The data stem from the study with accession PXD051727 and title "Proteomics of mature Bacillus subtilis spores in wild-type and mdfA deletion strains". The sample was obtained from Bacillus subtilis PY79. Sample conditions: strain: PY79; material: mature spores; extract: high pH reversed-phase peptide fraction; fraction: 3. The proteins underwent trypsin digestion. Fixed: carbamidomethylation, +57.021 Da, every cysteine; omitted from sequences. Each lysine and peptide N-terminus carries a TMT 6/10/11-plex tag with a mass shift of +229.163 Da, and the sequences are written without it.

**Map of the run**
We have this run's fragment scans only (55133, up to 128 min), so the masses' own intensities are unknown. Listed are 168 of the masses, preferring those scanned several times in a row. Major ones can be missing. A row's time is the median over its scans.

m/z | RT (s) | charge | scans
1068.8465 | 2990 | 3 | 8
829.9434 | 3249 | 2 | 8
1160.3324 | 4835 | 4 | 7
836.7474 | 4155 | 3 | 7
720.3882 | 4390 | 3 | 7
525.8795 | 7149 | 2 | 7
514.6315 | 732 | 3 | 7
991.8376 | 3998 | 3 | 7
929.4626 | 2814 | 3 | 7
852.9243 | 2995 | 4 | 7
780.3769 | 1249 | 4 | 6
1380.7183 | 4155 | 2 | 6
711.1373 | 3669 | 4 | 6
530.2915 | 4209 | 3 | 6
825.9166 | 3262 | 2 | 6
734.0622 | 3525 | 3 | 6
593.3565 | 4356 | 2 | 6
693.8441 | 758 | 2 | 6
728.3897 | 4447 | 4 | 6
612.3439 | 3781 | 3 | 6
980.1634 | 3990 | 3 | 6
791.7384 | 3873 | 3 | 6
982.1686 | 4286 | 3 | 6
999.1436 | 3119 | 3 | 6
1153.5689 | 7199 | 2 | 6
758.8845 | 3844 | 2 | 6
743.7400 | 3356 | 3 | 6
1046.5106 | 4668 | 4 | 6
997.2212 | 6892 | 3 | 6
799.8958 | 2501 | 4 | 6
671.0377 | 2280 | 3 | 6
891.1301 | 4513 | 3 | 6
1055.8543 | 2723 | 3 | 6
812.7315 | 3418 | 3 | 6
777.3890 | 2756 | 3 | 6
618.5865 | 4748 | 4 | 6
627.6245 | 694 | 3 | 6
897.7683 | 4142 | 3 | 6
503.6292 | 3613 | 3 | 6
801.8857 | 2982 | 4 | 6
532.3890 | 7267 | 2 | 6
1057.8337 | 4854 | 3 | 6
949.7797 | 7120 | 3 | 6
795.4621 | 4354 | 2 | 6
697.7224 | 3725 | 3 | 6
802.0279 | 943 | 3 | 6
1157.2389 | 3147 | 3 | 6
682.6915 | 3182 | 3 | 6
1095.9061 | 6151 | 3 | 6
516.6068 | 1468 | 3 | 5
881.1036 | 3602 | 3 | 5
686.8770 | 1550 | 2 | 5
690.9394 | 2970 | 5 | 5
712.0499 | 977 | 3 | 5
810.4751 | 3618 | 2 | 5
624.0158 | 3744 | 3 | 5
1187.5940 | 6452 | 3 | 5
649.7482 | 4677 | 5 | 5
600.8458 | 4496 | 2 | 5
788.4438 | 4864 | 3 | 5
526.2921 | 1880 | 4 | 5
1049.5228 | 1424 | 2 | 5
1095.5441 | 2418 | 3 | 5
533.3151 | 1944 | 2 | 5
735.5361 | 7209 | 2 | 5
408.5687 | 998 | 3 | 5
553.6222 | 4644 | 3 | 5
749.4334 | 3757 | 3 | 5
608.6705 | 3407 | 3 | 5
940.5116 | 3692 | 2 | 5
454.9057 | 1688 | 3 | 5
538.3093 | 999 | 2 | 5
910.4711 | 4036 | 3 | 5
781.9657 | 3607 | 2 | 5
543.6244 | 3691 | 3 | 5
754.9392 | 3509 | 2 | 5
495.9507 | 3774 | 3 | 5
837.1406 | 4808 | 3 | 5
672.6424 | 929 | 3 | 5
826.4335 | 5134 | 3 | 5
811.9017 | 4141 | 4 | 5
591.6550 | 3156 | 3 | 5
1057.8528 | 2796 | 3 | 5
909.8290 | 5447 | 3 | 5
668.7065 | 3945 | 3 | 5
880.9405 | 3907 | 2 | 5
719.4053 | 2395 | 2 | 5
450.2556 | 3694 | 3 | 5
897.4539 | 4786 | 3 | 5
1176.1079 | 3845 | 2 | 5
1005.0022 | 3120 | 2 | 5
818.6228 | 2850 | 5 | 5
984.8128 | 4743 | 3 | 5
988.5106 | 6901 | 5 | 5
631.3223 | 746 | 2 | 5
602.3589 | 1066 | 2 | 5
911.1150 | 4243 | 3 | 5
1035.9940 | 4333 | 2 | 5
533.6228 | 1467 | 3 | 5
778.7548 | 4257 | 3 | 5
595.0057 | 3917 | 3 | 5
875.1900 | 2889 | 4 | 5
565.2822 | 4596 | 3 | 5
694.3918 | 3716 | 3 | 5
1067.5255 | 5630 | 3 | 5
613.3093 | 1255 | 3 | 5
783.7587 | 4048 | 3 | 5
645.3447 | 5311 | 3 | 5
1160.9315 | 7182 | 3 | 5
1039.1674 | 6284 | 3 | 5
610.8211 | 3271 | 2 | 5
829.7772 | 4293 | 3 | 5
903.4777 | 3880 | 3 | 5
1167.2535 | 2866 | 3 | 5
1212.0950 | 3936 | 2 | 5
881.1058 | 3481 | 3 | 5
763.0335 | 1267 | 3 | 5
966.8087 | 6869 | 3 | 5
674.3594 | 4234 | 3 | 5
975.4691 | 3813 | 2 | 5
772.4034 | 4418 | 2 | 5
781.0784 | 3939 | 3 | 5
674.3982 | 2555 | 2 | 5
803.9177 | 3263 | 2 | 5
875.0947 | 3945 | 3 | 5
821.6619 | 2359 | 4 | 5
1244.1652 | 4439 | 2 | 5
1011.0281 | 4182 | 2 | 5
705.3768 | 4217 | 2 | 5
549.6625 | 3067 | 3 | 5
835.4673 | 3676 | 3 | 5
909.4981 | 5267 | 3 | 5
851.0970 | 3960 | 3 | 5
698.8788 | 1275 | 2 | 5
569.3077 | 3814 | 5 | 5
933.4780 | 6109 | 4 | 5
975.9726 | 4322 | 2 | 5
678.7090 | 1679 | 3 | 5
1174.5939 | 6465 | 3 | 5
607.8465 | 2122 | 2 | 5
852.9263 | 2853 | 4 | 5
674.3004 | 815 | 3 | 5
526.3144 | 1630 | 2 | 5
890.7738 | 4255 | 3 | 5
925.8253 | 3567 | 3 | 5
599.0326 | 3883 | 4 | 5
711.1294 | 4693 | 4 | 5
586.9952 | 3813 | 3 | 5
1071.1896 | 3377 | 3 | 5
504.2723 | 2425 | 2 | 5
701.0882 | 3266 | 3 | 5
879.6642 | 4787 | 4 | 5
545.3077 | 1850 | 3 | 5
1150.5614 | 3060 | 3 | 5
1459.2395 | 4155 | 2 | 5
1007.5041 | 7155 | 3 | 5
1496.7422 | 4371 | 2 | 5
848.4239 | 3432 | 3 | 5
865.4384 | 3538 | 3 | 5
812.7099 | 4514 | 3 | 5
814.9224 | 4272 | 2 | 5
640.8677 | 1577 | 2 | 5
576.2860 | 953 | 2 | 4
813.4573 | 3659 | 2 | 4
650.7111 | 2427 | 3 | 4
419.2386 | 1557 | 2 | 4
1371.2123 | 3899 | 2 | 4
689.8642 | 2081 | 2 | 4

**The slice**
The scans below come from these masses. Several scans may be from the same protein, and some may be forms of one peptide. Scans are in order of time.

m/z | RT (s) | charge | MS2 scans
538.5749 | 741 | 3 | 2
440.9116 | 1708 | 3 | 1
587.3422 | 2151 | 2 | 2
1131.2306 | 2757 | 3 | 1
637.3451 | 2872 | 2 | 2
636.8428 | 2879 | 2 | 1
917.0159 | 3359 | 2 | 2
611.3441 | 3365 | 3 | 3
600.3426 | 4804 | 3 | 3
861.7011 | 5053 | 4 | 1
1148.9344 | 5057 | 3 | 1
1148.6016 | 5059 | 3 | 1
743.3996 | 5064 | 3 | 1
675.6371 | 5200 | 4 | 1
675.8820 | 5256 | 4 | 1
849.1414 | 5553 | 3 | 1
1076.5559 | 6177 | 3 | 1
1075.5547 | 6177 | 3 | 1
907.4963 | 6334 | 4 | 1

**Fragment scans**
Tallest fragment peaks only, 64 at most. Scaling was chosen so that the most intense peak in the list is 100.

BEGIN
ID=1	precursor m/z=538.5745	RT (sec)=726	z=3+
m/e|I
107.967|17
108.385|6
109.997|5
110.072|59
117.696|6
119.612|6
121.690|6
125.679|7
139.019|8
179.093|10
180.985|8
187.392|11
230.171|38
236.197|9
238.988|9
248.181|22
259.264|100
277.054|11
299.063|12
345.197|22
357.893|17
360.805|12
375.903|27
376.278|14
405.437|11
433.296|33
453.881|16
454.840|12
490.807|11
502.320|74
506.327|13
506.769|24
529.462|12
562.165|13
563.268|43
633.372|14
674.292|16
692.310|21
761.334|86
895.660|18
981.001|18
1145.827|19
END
Potential peptides: unknown

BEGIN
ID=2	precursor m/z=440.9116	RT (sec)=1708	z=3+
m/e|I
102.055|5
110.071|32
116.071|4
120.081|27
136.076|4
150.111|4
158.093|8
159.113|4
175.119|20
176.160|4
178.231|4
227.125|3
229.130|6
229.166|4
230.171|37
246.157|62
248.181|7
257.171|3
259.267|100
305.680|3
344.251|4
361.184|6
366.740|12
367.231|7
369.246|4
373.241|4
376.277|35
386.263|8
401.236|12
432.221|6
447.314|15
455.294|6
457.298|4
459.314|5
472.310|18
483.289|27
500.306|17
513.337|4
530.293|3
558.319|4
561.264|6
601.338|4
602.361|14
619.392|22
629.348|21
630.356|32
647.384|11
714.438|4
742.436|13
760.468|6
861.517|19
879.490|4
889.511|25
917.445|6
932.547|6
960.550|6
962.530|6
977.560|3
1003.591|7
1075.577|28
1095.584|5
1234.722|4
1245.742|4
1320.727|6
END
Potential peptides:
#1 RNFIEAN(deam)AR 99%
From: DNA gyrase subunit B (gyrB, P05652)
Ions assigned:
102.055  E immonium
120.081  F immonium
158.093  y(1)-NH3
175.119  y(1)
229.130  y(2)-NH3
230.171  intact tag
246.157  y(2)
361.184  y(3)
432.221  y(4)
483.289  b(2)-NH3
561.264  y(5)
619.392  a(3)
630.356  b(3)-NH3
647.384  b(3)
760.468  b(4)
861.517  a(5)
889.511  b(5)
917.445  y(8)-H2O
932.547  a(6)
960.550  b(6)
1075.577  b(7)
1320.727  parent

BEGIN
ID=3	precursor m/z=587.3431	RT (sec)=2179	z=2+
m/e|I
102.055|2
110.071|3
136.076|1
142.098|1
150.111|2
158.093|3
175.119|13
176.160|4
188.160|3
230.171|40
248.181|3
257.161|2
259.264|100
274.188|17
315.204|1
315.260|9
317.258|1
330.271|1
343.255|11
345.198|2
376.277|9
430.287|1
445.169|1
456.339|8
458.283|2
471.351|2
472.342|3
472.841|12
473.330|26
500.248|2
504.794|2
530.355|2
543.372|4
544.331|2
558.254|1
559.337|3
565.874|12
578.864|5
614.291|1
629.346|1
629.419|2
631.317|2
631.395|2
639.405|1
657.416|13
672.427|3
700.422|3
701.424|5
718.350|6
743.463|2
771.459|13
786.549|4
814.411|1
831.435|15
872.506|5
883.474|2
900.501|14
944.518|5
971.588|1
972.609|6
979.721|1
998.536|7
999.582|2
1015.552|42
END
Potential peptides:
#1 ILSNNEVR 99%
From: DNA gyrase subunit B (gyrB, P05652)
Ions assigned:
102.055  E immonium
158.093  y(1)-NH3
175.119  y(1)
230.171  intact tag
257.161  y(2)-NH3
274.188  y(2)
315.260  a(1)
343.255  b(1)
445.169  internal SNNE
456.339  b(2)
500.248  y(4)-NH3
543.372  b(3)
614.291  y(5)-NH3
629.419  a(4)
631.317  y(5)
639.405  b(4)-H2O
657.416  b(4)
718.350  y(6)
743.463  a(5)
771.459  b(5)
814.411  y(7)-NH3
831.435  y(7)
872.506  a(6)
883.474  b(6)-NH3
900.501  b(6)

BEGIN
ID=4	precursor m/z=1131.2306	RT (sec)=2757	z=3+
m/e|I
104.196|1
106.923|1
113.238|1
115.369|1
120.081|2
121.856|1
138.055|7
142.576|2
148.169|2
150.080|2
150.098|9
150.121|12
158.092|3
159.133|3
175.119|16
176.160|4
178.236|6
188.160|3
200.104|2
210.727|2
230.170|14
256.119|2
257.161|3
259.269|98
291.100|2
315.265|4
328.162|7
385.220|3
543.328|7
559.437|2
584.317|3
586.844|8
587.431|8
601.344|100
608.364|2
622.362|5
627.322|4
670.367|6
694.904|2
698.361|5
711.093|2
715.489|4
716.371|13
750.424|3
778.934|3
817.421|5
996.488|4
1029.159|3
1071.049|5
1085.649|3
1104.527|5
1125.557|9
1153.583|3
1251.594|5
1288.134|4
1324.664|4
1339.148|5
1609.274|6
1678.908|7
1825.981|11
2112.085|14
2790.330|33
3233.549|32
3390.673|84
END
Potential peptides: no reliable match

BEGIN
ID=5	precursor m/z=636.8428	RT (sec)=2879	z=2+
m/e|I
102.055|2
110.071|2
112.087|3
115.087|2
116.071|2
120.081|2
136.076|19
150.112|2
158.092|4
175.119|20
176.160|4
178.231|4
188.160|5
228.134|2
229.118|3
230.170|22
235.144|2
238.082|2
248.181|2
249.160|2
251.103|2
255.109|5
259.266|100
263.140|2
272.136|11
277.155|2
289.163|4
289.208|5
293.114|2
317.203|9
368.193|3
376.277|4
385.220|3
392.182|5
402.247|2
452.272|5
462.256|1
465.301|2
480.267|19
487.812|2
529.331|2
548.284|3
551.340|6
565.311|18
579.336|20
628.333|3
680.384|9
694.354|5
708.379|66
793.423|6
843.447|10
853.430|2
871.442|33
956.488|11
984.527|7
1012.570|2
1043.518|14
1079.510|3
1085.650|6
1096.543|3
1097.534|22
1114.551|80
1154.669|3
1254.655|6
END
Potential peptides:
#1 SYVEYLNR 99%
From: DNA gyrase subunit B (gyrB, P05652)
Ions assigned:
102.055  E immonium
112.087  R-NH3 immonium
136.076  Y immonium
158.092  y(1)-NH3
175.119  y(1)
228.134  internal LN
229.118  internal VE
230.170  intact tag
235.144  internal YV-CO
249.160  internal YL-CO
263.140  internal YV
272.136  y(2)-NH3
277.155  internal YL
289.163  y(2)
289.208  a(1)
293.114  internal EY
317.203  b(1)
385.220  y(3)-NH3
392.182  internal YVE
402.247  y(3)
452.272  a(2)
462.256  b(2)-H2O
480.267  b(2)
548.284  y(4)-NH3
551.340  a(3)
565.311  y(4)
579.336  b(3)
628.333  parent-NH3++
680.384  a(4)
694.354  y(5)
708.379  b(4)
793.423  y(6)
843.447  a(5)
853.430  b(5)-H2O
871.442  b(5)
956.488  y(7)
984.527  b(6)

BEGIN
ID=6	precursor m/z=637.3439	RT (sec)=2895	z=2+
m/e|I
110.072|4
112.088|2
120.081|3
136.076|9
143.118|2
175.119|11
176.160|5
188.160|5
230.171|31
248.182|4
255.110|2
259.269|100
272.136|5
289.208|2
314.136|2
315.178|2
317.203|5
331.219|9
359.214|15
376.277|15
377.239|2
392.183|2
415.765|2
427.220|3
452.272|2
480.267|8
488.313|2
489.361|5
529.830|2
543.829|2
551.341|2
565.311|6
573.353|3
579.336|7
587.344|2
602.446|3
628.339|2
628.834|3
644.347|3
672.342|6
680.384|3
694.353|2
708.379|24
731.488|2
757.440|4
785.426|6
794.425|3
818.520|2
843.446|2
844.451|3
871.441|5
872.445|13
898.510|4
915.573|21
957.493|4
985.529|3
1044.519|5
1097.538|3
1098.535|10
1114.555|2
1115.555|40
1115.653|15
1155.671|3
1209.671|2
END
Potential peptides:
#1 SYVEYLNR via the M+1 peak 99%
From: DNA gyrase subunit B (gyrB, P05652)
Ions assigned:
112.088  R-NH3 immonium
136.076  Y immonium
175.119  y(1)
230.171  intact tag
272.136  y(2)-NH3
289.208  a(1)
317.203  b(1)
452.272  a(2)
480.267  b(2)
551.341  a(3)
565.311  y(4)
579.336  b(3)
680.384  a(4)
694.353  y(5)
708.379  b(4)
843.446  a(5)
844.451  a(5) isotope
871.441  b(5)
872.445  b(5) isotope

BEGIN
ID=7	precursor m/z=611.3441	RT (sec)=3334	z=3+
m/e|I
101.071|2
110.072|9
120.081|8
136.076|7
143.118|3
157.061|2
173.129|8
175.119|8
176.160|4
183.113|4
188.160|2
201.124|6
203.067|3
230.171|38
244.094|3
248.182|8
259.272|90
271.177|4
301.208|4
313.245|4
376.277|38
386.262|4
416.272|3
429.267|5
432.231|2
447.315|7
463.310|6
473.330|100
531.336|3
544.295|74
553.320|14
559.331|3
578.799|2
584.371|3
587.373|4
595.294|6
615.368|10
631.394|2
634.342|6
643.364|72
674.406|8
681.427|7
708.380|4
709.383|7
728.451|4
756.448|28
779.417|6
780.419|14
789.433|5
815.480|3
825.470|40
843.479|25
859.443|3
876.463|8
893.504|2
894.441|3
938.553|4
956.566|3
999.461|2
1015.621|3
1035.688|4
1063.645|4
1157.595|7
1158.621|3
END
Potential peptides:
#1 AQDVISLSDSNPK 99%
From: Acireductone dioxygenase (mtnD, O31669)
Ions assigned:
101.071  Q immonium
173.129  internal IS-CO
183.113  internal IS-H2O
201.124  internal IS
203.067  internal SD
230.171  intact tag
244.094  internal QD
301.208  b(1)
376.277  y(1)
429.267  b(2)
473.330  y(2)
544.295  b(3)
587.373  y(3)
615.368  a(4)
643.364  b(4)
674.406  y(4)
728.451  a(5)
756.448  b(5)
789.433  y(5)
815.480  a(6)
825.470  b(6)-H2O
843.479  b(6)
859.443  y(6)-NH3
876.463  y(6)
938.553  b(7)-H2O
956.566  b(7)
1158.621  b(9)

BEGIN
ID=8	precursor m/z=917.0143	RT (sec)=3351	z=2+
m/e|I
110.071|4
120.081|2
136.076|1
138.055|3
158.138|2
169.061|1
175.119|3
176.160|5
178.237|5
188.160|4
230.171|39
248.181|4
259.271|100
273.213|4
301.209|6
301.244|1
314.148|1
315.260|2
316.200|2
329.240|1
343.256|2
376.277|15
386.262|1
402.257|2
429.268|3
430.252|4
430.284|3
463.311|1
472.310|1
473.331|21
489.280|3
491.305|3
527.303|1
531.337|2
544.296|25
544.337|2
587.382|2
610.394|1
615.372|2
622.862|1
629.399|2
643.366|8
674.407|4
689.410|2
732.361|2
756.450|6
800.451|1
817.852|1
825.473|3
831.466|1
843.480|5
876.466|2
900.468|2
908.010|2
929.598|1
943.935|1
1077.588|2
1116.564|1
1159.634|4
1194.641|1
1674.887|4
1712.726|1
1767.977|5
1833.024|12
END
Potential peptides:
#1 AQDVISLSDSNPK via the M+1 peak 99%
From: Acireductone dioxygenase (mtnD, O31669)
Ions assigned:
230.171  intact tag
273.213  a(1)
301.209  b(1)
376.277  y(1)
429.268  b(2)
473.331  y(2)
544.296  b(3)
615.372  a(4)
643.366  b(4)
674.407  y(4)
756.450  b(5)
825.473  b(6)-H2O
843.480  b(6)
876.466  y(6)
908.010  parent-NH3++

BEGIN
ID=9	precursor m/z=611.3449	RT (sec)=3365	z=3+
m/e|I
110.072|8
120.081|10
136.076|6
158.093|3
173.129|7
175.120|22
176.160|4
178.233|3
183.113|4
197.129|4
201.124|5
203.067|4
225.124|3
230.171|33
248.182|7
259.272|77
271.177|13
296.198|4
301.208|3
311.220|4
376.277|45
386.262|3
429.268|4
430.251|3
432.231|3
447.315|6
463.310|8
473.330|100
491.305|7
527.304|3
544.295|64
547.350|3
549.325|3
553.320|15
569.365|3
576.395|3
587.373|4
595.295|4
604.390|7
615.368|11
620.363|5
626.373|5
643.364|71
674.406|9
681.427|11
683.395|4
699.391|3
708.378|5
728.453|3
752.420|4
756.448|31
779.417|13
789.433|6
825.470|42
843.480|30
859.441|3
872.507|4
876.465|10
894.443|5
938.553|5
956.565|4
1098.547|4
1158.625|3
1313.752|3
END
Same precursor as scan 7. Shared peaks include scan 7's b(7), b(9), y(1), y(2), y(3), y(4), y(5) and y(6).
Potential peptides:
#1 AQDVISLSDSNPK 99%
From: Acireductone dioxygenase (mtnD, O31669)
Ions assigned:
173.129  internal IS-CO
183.113  internal IS-H2O
201.124  internal IS
203.067  internal SD
230.171  intact tag
301.208  b(1)
376.277  y(1)
429.268  b(2)
430.251  y(10)+++
473.330  y(2)
544.295  b(3)
569.365  y(3)-H2O
587.373  y(3)
615.368  a(4)
643.364  b(4)
674.406  y(4)
728.453  a(5)
756.448  b(5)
789.433  y(5)
825.470  b(6)-H2O
843.480  b(6)
859.441  y(6)-NH3
876.465  y(6)
938.553  b(7)-H2O
956.565  b(7)
1158.625  b(9)

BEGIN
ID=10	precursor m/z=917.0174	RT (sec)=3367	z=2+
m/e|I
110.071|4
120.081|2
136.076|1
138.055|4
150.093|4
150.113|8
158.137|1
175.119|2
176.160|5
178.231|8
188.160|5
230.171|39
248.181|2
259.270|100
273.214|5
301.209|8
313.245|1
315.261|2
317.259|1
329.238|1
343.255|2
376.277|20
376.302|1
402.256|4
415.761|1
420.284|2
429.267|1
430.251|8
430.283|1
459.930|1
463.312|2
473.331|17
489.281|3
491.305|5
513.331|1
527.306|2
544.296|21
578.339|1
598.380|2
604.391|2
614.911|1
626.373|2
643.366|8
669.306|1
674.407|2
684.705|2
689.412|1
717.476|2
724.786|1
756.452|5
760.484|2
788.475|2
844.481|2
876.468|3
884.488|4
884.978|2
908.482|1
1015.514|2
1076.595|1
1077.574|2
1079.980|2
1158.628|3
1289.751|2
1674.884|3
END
Potential peptides:
#1 AQDVISLSDSNPK via the M+1 peak 99%
From: Acireductone dioxygenase (mtnD, O31669)
Ions assigned:
230.171  intact tag
273.214  a(1)
301.209  b(1)
376.277  y(1)
429.267  b(2)
473.331  y(2)
544.296  b(3)
643.366  b(4)
674.407  y(4)
756.452  b(5)
876.468  y(6)
1158.628  b(9)

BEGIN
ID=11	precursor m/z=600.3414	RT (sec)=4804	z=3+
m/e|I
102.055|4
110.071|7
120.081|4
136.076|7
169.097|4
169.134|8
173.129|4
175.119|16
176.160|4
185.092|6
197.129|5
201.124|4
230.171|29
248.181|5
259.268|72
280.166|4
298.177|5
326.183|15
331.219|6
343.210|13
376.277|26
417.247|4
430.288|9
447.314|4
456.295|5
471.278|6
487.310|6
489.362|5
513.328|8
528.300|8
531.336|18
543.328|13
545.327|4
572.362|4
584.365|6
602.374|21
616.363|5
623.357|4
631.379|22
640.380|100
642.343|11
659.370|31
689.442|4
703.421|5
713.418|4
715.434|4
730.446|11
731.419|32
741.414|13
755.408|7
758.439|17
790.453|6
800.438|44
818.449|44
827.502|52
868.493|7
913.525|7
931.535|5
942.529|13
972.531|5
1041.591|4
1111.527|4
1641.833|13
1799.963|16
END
Potential peptides:
#1 TVTAESILDPSLPAR 65%
#2 TVTAESLLDPSLPAR 30%
I/L variants: identical fragment masses.
From: Spore crust protein CgeA (cgeA, P42089)
Ions assigned (best match):
102.055  E immonium
169.097  internal PA
173.129  internal VT-CO
175.119  y(1)
185.092  internal PS
201.124  internal VT
230.171  intact tag
280.166  internal PSL-H2O
298.177  internal PSL
326.183  y(3)-NH3
331.219  b(1)
343.210  y(3)
430.288  b(2)
456.295  y(4)
513.328  b(3)-H2O
531.336  b(3)
543.328  y(5)
584.365  b(4)-H2O
602.374  b(4)
623.357  y(6)-NH3
640.380  y(6)
703.421  a(5)
731.419  b(5)
755.408  y(7)
790.453  a(6)
800.438  b(6)-H2O
818.449  b(6)
868.493  y(8)
913.525  b(7)-H2O
931.535  b(7)

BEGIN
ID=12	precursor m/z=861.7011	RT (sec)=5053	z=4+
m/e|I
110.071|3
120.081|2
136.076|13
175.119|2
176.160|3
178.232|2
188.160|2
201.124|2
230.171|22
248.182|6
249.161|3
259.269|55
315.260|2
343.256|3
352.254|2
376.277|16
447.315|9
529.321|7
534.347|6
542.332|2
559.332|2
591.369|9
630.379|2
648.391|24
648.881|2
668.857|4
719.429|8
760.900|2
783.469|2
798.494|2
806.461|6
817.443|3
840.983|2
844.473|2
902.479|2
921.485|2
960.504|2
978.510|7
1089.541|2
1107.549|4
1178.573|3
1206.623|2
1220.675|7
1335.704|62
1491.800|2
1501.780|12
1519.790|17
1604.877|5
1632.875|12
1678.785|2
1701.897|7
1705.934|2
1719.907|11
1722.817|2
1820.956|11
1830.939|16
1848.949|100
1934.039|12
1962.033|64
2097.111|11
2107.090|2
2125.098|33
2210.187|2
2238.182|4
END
Potential peptides:
#1 LADCSSKDPSISELYIVEGDSAGGSAK 99%
From: DNA gyrase subunit B (gyrB, P05652)
Ions assigned:
136.076  Y immonium
201.124  internal SI
230.171  intact tag
315.260  a(1)
343.256  b(1)
376.277  y(1)
447.315  y(2)
529.321  b(3)
534.347  y(3)
591.369  y(4)
630.379  y(5)-H2O
648.391  y(5)
719.429  y(6)
806.461  y(7)
921.485  y(8)
960.504  y(9)-H2O
978.510  y(9)
1089.541  y(10)-H2O
1107.549  y(10)
1206.623  y(11)
1220.675  b(7)
1335.704  b(8)
1491.800  a(10)
1501.780  b(10)-H2O
1519.790  b(10)
1604.877  a(11)
1632.875  b(11)
1701.897  b(12)-H2O
1719.907  b(12)
1820.956  a(13)
1830.939  b(13)-H2O
1848.949  b(13)
1934.039  a(14)
1962.033  b(14)
2097.111  a(15)
2107.090  b(15)-H2O
2125.098  b(15)
2210.187  a(16)
2238.182  b(16)

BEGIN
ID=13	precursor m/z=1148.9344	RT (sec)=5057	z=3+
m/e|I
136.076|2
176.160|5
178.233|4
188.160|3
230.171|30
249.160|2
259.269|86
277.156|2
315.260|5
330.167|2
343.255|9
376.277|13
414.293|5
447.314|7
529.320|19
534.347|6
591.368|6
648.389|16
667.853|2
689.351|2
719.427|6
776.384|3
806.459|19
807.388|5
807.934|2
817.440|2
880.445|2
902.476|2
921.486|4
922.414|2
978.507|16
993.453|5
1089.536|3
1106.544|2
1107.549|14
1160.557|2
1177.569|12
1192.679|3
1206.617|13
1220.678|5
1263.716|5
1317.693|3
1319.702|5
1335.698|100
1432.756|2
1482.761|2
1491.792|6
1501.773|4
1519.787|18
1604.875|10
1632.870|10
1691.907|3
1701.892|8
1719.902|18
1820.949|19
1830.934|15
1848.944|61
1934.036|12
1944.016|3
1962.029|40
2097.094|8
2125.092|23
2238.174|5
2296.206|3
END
Potential peptides:
#1 LADCSSKDPSISELYIVEGDSAGGSAK via the M+1 peak 99%
From: DNA gyrase subunit B (gyrB, P05652)
Ions assigned:
136.076  Y immonium
230.171  intact tag
249.160  internal LY-CO
277.156  internal LY
315.260  a(1)
330.167  internal ISE
343.255  b(1)
376.277  y(1)
414.293  b(2)
447.314  y(2)
529.320  b(3)
534.347  y(3)
591.368  y(4)
648.389  y(5)
689.351  b(4)
719.427  y(6)
776.384  b(5)
806.459  y(7)
807.934  b(11)-H2O++
921.486  y(8)
978.507  y(9)
1089.536  y(10)-H2O
1107.549  y(10)
1192.679  a(7)
1206.617  y(11)
1220.678  b(7)
1317.693  b(8)-H2O
1319.702  y(12)
1335.698  b(8)
1432.756  b(9)
1482.761  y(13)
1491.792  a(10)
1501.773  b(10)-H2O
1519.787  b(10)
1604.875  a(11)
1632.870  b(11)
1691.907  a(12)
1701.892  b(12)-H2O
1719.902  b(12)
1820.949  a(13)
1830.934  b(13)-H2O
1848.944  b(13)
1934.036  a(14)
1944.016  b(14)-H2O
1962.029  b(14)
2097.094  a(15)
2125.092  b(15)
2238.174  b(16)

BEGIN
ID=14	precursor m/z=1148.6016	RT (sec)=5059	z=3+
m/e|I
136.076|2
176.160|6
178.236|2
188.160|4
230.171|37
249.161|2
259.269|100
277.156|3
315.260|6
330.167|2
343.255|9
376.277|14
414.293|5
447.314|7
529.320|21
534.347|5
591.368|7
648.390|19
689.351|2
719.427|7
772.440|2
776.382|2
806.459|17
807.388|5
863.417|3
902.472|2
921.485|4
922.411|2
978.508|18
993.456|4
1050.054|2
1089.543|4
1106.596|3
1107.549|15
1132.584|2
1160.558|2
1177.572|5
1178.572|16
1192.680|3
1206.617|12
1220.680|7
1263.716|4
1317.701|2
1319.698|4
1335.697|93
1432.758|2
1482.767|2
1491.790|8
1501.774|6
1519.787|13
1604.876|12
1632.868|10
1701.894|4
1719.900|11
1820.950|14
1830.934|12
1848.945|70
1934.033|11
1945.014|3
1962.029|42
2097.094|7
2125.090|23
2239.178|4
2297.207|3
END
The same neutral mass as scan 12, at another charge and at about the same time. The peaks in common include that scan's y(4), y(5), y(6), y(7), y(8), y(9), y(10) and y(11).
Potential peptides:
#1 LADCSSKDPSISELYIVEGDSAGGSAK 99%
From: DNA gyrase subunit B (gyrB, P05652)
Ions assigned:
136.076  Y immonium
230.171  intact tag
249.161  internal LY-CO
277.156  internal LY
315.260  a(1)
330.167  internal ISE
343.255  b(1)
376.277  y(1)
414.293  b(2)
447.314  y(2)
529.320  b(3)
534.347  y(3)
591.368  y(4)
648.390  y(5)
689.351  b(4)
719.427  y(6)
776.382  b(5)
806.459  y(7)
863.417  b(6)
921.485  y(8)
978.508  y(9)
1089.543  y(10)-H2O
1107.549  y(10)
1192.680  a(7)
1206.617  y(11)
1220.680  b(7)
1317.701  b(8)-H2O
1319.698  y(12)
1335.697  b(8)
1432.758  b(9)
1482.767  y(13)
1491.790  a(10)
1501.774  b(10)-H2O
1519.787  b(10)
1604.876  a(11)
1632.868  b(11)
1701.894  b(12)-H2O
1719.900  b(12)
1820.950  a(13)
1830.934  b(13)-H2O
1848.945  b(13)
1934.033  a(14)
1945.014  b(14)-NH3
1962.029  b(14)
2097.094  a(15)
2125.090  b(15)

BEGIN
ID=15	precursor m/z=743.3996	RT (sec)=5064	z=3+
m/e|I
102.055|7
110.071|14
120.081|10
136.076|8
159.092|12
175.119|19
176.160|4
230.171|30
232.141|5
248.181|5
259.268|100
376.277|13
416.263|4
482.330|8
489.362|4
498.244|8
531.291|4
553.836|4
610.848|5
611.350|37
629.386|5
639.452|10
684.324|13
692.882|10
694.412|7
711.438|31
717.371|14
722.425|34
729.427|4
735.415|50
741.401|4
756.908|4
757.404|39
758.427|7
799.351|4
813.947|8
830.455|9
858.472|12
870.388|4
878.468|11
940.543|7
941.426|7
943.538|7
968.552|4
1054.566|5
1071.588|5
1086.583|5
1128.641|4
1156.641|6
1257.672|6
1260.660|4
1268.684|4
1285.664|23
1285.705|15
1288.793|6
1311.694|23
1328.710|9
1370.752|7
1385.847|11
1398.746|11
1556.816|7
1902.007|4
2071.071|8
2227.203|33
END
Potential peptides:
#1 RLPDQESTELIWQIDR 90%
From: RsbT co-antagonist protein RsbRA (rsbRA, P42409)
Ions assigned:
102.055  E immonium
159.092  W immonium
175.119  y(1)
230.171  intact tag
482.330  b(2)-NH3
531.291  y(4)
694.412  b(4)-NH3
711.438  b(4)
717.371  y(5)
830.455  y(6)
943.538  y(7)
1054.566  y(8)-H2O
1257.672  a(9)
1260.660  y(10)
1285.664  b(9)
1370.752  a(10)
1398.746  b(10)

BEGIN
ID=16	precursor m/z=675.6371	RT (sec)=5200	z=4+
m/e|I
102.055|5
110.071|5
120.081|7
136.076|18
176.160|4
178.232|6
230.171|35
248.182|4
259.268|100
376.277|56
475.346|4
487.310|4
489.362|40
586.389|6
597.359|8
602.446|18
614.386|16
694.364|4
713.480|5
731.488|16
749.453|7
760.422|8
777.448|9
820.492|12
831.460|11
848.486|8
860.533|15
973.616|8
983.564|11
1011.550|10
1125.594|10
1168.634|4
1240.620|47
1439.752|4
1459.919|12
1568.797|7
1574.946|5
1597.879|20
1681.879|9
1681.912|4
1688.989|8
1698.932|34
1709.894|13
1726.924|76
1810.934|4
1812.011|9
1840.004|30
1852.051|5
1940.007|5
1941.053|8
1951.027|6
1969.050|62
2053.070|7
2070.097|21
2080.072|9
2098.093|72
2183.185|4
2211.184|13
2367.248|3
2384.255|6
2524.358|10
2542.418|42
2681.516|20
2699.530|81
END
Potential peptides:
#1 RVEYAYNDKELEELLK 99%
From: DNA gyrase subunit B (gyrB, P05652)
Ions assigned:
102.055  E immonium
136.076  Y immonium
230.171  intact tag
376.277  y(1)
487.310  y(6)++
489.362  y(2)
586.389  a(3)
597.359  b(3)-NH3
602.446  y(3)
614.386  b(3)
713.480  y(4)-H2O
731.488  y(4)
749.453  a(4)
760.422  b(4)-NH3
777.448  b(4)
820.492  a(5)
831.460  b(5)-NH3
848.486  b(5)
860.533  y(5)
973.616  y(6)
1011.550  b(6)
1125.594  b(7)
1240.620  b(8)
1459.919  y(8)
1574.946  y(9)
1597.879  b(9)
1688.989  y(10)
1698.932  a(10)
1709.894  b(10)-NH3
1726.924  b(10)
1812.011  a(11)
1840.004  b(11)
1852.051  y(11)
1941.053  a(12)
1951.027  b(12)-H2O
1969.050  b(12)
2070.097  a(13)
2080.072  b(13)-H2O
2098.093  b(13)
2183.185  a(14)
2211.184  b(14)
2699.530  parent

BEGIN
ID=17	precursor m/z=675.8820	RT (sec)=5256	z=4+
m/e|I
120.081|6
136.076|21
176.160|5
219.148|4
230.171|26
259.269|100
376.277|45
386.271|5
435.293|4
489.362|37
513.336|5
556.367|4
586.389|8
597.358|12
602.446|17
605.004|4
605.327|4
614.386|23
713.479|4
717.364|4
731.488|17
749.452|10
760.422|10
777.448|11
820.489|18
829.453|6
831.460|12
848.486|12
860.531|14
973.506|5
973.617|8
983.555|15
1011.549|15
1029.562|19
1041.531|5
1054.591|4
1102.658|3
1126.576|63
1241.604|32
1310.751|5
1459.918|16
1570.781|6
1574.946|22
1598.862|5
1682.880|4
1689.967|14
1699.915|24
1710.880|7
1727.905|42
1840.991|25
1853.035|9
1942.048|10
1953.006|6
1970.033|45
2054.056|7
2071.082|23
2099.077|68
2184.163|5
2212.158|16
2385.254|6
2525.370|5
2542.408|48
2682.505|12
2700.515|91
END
Compared with scan 16, the neutral mass is about 0.98 Da heavier. Shared peaks include that scan's y(1), y(2), y(3), y(4), y(5), y(6), y(8) and y(9). Moved by the same mass: scan 16's b(7) to 1126.576, b(8) to 1241.604, b(9) to 1598.862, b(10) to 1727.905, b(11) to 1840.991.
Potential peptides:
#1 RVEYAYN(deam)DKELEELLK 99%
From: DNA gyrase subunit B (gyrB, P05652)
Ions assigned:
136.076  Y immonium
230.171  intact tag
376.277  y(1)
386.271  b(1)
489.362  y(2)
586.389  a(3)
597.358  b(3)-NH3
602.446  y(3)
614.386  b(3)
713.479  y(4)-H2O
717.364  internal N(deam)DKE
731.488  y(4)
749.452  a(4)
760.422  b(4)-NH3
777.448  b(4)
820.489  a(5)
831.460  b(5)-NH3
848.486  b(5)
860.531  y(5)
973.617  y(6)
983.555  a(6)
1011.549  b(6)
1041.531  b(13)-NH3++
1102.658  y(7)
1126.576  b(7)
1241.604  b(8)
1459.918  y(8)
1574.946  y(9)
1598.862  b(9)
1689.967  y(10)
1699.915  a(10)
1710.880  b(10)-NH3
1727.905  b(10)
1840.991  b(11)
1853.035  y(11)
1942.048  a(12)
1953.006  b(12)-NH3
1970.033  b(12)
2071.082  a(13)
2099.077  b(13)
2184.163  a(14)
2212.158  b(14)
2700.515  parent

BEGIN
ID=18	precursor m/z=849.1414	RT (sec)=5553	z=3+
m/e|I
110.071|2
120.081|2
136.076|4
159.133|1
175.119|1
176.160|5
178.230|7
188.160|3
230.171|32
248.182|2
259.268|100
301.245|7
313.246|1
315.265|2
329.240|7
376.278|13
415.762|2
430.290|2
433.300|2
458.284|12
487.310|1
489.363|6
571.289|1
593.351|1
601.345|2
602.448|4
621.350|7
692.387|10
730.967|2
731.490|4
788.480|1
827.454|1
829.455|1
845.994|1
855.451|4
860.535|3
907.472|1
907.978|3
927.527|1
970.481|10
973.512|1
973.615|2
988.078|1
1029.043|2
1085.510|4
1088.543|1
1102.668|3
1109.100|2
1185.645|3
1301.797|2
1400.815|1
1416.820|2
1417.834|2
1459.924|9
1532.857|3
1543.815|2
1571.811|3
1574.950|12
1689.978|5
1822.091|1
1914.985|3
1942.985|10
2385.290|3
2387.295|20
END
Potential peptides:
#1 VEYAYN(deam)DKELEELLK via the M+1 peak 90%
From: DNA gyrase subunit B (gyrB, P05652)
Ions assigned:
136.076  Y immonium
230.171  intact tag
301.245  a(1)
329.240  b(1)
376.278  y(1)
430.290  a(2)
458.284  b(2)
487.310  y(6)++
489.363  y(2)
593.351  a(3)
602.448  y(3)
621.350  b(3)
692.387  b(4)
731.490  y(4)
827.454  a(5)
855.451  b(5)
860.535  y(5)
907.472  b(11)++
907.978  b(11)++ isotope
970.481  b(6)
973.615  y(6)
1085.510  b(7)
1102.668  y(7)
1459.924  y(8)
1543.815  a(9)
1571.811  b(9)
1574.950  y(9)
1689.978  y(10)
1914.985  a(12)
1942.985  b(12)

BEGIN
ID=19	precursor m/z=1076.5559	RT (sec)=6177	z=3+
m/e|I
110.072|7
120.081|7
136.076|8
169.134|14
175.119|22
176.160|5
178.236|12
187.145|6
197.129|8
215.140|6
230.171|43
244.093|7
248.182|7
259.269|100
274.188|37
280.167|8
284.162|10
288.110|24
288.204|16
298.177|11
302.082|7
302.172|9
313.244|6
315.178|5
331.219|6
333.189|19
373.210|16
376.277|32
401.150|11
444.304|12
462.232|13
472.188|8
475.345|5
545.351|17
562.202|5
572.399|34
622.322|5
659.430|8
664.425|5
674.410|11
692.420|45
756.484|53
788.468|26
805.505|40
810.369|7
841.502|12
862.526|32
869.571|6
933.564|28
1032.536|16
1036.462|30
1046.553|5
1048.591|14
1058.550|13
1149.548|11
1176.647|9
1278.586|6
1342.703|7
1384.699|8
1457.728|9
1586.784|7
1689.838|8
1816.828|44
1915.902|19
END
Potential peptides:
#1 TITFIGAN(deam)QM(ox)TLPVTLELPEEEYDVR via the M+2 peak 90%
From: Putative Na(+)/H(+) antiporter YjbQ (cpaA, O31615)
Ions assigned:
120.081  F immonium
136.076  Y immonium
175.119  y(1)
230.171  intact tag
244.093  internal GAN(deam)
274.188  y(2)
280.167  internal PVT-H2O
298.177  internal PVT
331.219  b(1)
444.304  b(2)
545.351  b(3)
664.425  a(4)
674.410  b(4)-H2O
692.420  b(4)
805.505  b(5)
810.369  y(6)
862.526  b(6)
933.564  b(7)
1036.462  y(8)
1048.591  b(8)
1149.548  y(9)
1176.647  b(9)
1278.586  y(10)

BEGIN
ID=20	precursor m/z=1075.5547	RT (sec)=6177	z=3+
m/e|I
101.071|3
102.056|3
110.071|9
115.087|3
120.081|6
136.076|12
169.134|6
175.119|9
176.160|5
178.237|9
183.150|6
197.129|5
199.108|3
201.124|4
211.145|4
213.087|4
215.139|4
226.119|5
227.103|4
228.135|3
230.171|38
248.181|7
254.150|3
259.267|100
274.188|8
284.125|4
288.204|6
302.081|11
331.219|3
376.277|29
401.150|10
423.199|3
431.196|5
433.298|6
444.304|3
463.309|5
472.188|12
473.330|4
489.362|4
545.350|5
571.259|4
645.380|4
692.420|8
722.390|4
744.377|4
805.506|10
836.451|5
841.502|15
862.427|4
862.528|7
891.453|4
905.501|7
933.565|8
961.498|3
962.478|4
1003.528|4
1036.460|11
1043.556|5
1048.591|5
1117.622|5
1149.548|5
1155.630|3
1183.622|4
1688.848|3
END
Potential peptides:
#1 TITFIGANQM(ox)TLPVTLELPEEEYDVR 90%
From: Putative Na(+)/H(+) antiporter YjbQ (cpaA, O31615)
Ions assigned:
101.071  Q immonium
102.056  E immonium
120.081  F immonium
136.076  Y immonium
175.119  y(1)
230.171  intact tag
274.188  y(2)
331.219  b(1)
444.304  b(2)
545.350  b(3)
692.420  b(4)
805.506  b(5)
862.528  b(6)
933.565  b(7)
1036.460  y(8)
1149.548  y(9)
1688.848  y(14)

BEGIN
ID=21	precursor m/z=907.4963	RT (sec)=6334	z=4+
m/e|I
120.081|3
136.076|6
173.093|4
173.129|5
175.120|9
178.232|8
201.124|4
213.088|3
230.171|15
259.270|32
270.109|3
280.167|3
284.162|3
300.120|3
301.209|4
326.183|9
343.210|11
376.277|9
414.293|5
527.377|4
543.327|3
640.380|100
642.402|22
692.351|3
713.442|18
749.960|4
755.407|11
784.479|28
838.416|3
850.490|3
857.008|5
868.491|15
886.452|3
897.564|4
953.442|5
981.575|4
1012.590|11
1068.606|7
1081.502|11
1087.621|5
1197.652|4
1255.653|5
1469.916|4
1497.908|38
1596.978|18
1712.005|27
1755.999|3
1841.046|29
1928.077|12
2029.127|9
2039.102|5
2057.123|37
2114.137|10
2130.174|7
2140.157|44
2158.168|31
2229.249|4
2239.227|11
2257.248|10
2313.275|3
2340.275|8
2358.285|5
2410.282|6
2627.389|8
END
Potential peptides:
#1 ALLDAAIDQKVDESETVTAESILDPSLPAR via the M+1 peak 99%
From: Spore crust protein CgeA (cgeA, P42089)
Ions assigned:
173.093  internal TA
173.129  internal TV-CO
175.120  y(1)
201.124  internal TV
213.088  internal DP
230.171  intact tag
300.120  internal DPS
301.209  b(1)
326.183  y(3)-NH3
343.210  y(3)
414.293  b(2)
527.377  b(3)
543.327  y(5)
640.380  y(6)
642.402  b(4)
713.442  b(5)
755.407  y(7)
784.479  b(6)
868.491  y(8)
897.564  b(7)
981.575  y(9)
1012.590  b(8)
1068.606  y(10)
1197.652  y(11)
1469.916  a(10)
1497.908  b(10)
1596.978  b(11)
1712.005  b(12)
1841.046  b(13)
1928.077  b(14)
2029.127  a(15)
2039.102  b(15)-H2O
2057.123  b(15)
2130.174  a(16)
2140.157  b(16)-H2O
2158.168  b(16)
2229.249  a(17)
2239.227  b(17)-H2O
2257.248  b(17)
2340.275  b(18)-H2O
2358.285  b(18)
2627.389  b(21)-H2O

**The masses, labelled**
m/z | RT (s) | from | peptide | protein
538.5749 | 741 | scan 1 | no label | -
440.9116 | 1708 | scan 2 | RNFIEAN(deam)AR | gyrB
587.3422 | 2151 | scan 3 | ILSNNEVR | gyrB
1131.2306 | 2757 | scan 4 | no label | -
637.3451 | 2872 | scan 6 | SYVEYLNR via the M+1 peak | gyrB
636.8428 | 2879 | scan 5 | SYVEYLNR | gyrB
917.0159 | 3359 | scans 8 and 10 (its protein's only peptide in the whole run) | AQDVISLSDSNPK via the M+1 peak | mtnD (rests on one peptide)
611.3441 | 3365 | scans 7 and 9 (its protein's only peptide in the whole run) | AQDVISLSDSNPK | mtnD (rests on one peptide)
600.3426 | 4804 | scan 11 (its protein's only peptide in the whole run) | TVTAESILDPSLPAR (I or L uncertain) | cgeA (rests on one peptide)
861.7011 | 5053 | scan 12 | LADCSSKDPSISELYIVEGDSAGGSAK | gyrB
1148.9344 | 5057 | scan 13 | LADCSSKDPSISELYIVEGDSAGGSAK via the M+1 peak | gyrB
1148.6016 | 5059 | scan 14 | LADCSSKDPSISELYIVEGDSAGGSAK | gyrB
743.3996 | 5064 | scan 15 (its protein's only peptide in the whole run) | RLPDQESTELIWQIDR | rsbRA (rests on one peptide)
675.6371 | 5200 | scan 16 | RVEYAYNDKELEELLK | gyrB
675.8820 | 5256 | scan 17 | RVEYAYN(deam)DKELEELLK | gyrB
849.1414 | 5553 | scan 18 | VEYAYN(deam)DKELEELLK via the M+1 peak | gyrB
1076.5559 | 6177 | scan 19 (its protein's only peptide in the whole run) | TITFIGAN(deam)QM(ox)TLPVTLELPEEEYDVR via the M+2 peak | cpaA (rests on one peptide)
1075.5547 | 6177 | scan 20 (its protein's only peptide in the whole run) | TITFIGANQM(ox)TLPVTLELPEEEYDVR | cpaA (rests on one peptide)
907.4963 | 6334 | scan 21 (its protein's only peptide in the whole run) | ALLDAAIDQKVDESETVTAESILDPSLPAR via the M+1 peak | cgeA (rests on one peptide)

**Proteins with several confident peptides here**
- Scans 2, 3, 5, 6, 12, 13, 14, 16, 17 and 18: 6 peptides of DNA gyrase subunit B (gyrB, P05652). These scans cover residues 228-235, 411-437, 465-472, 545-560 and 623-631 of its 638 residues.
- Scans 11 and 21: 2 peptides of Spore crust protein CgeA (cgeA, P42089). These scans cover residues 37-66 of its 133 residues.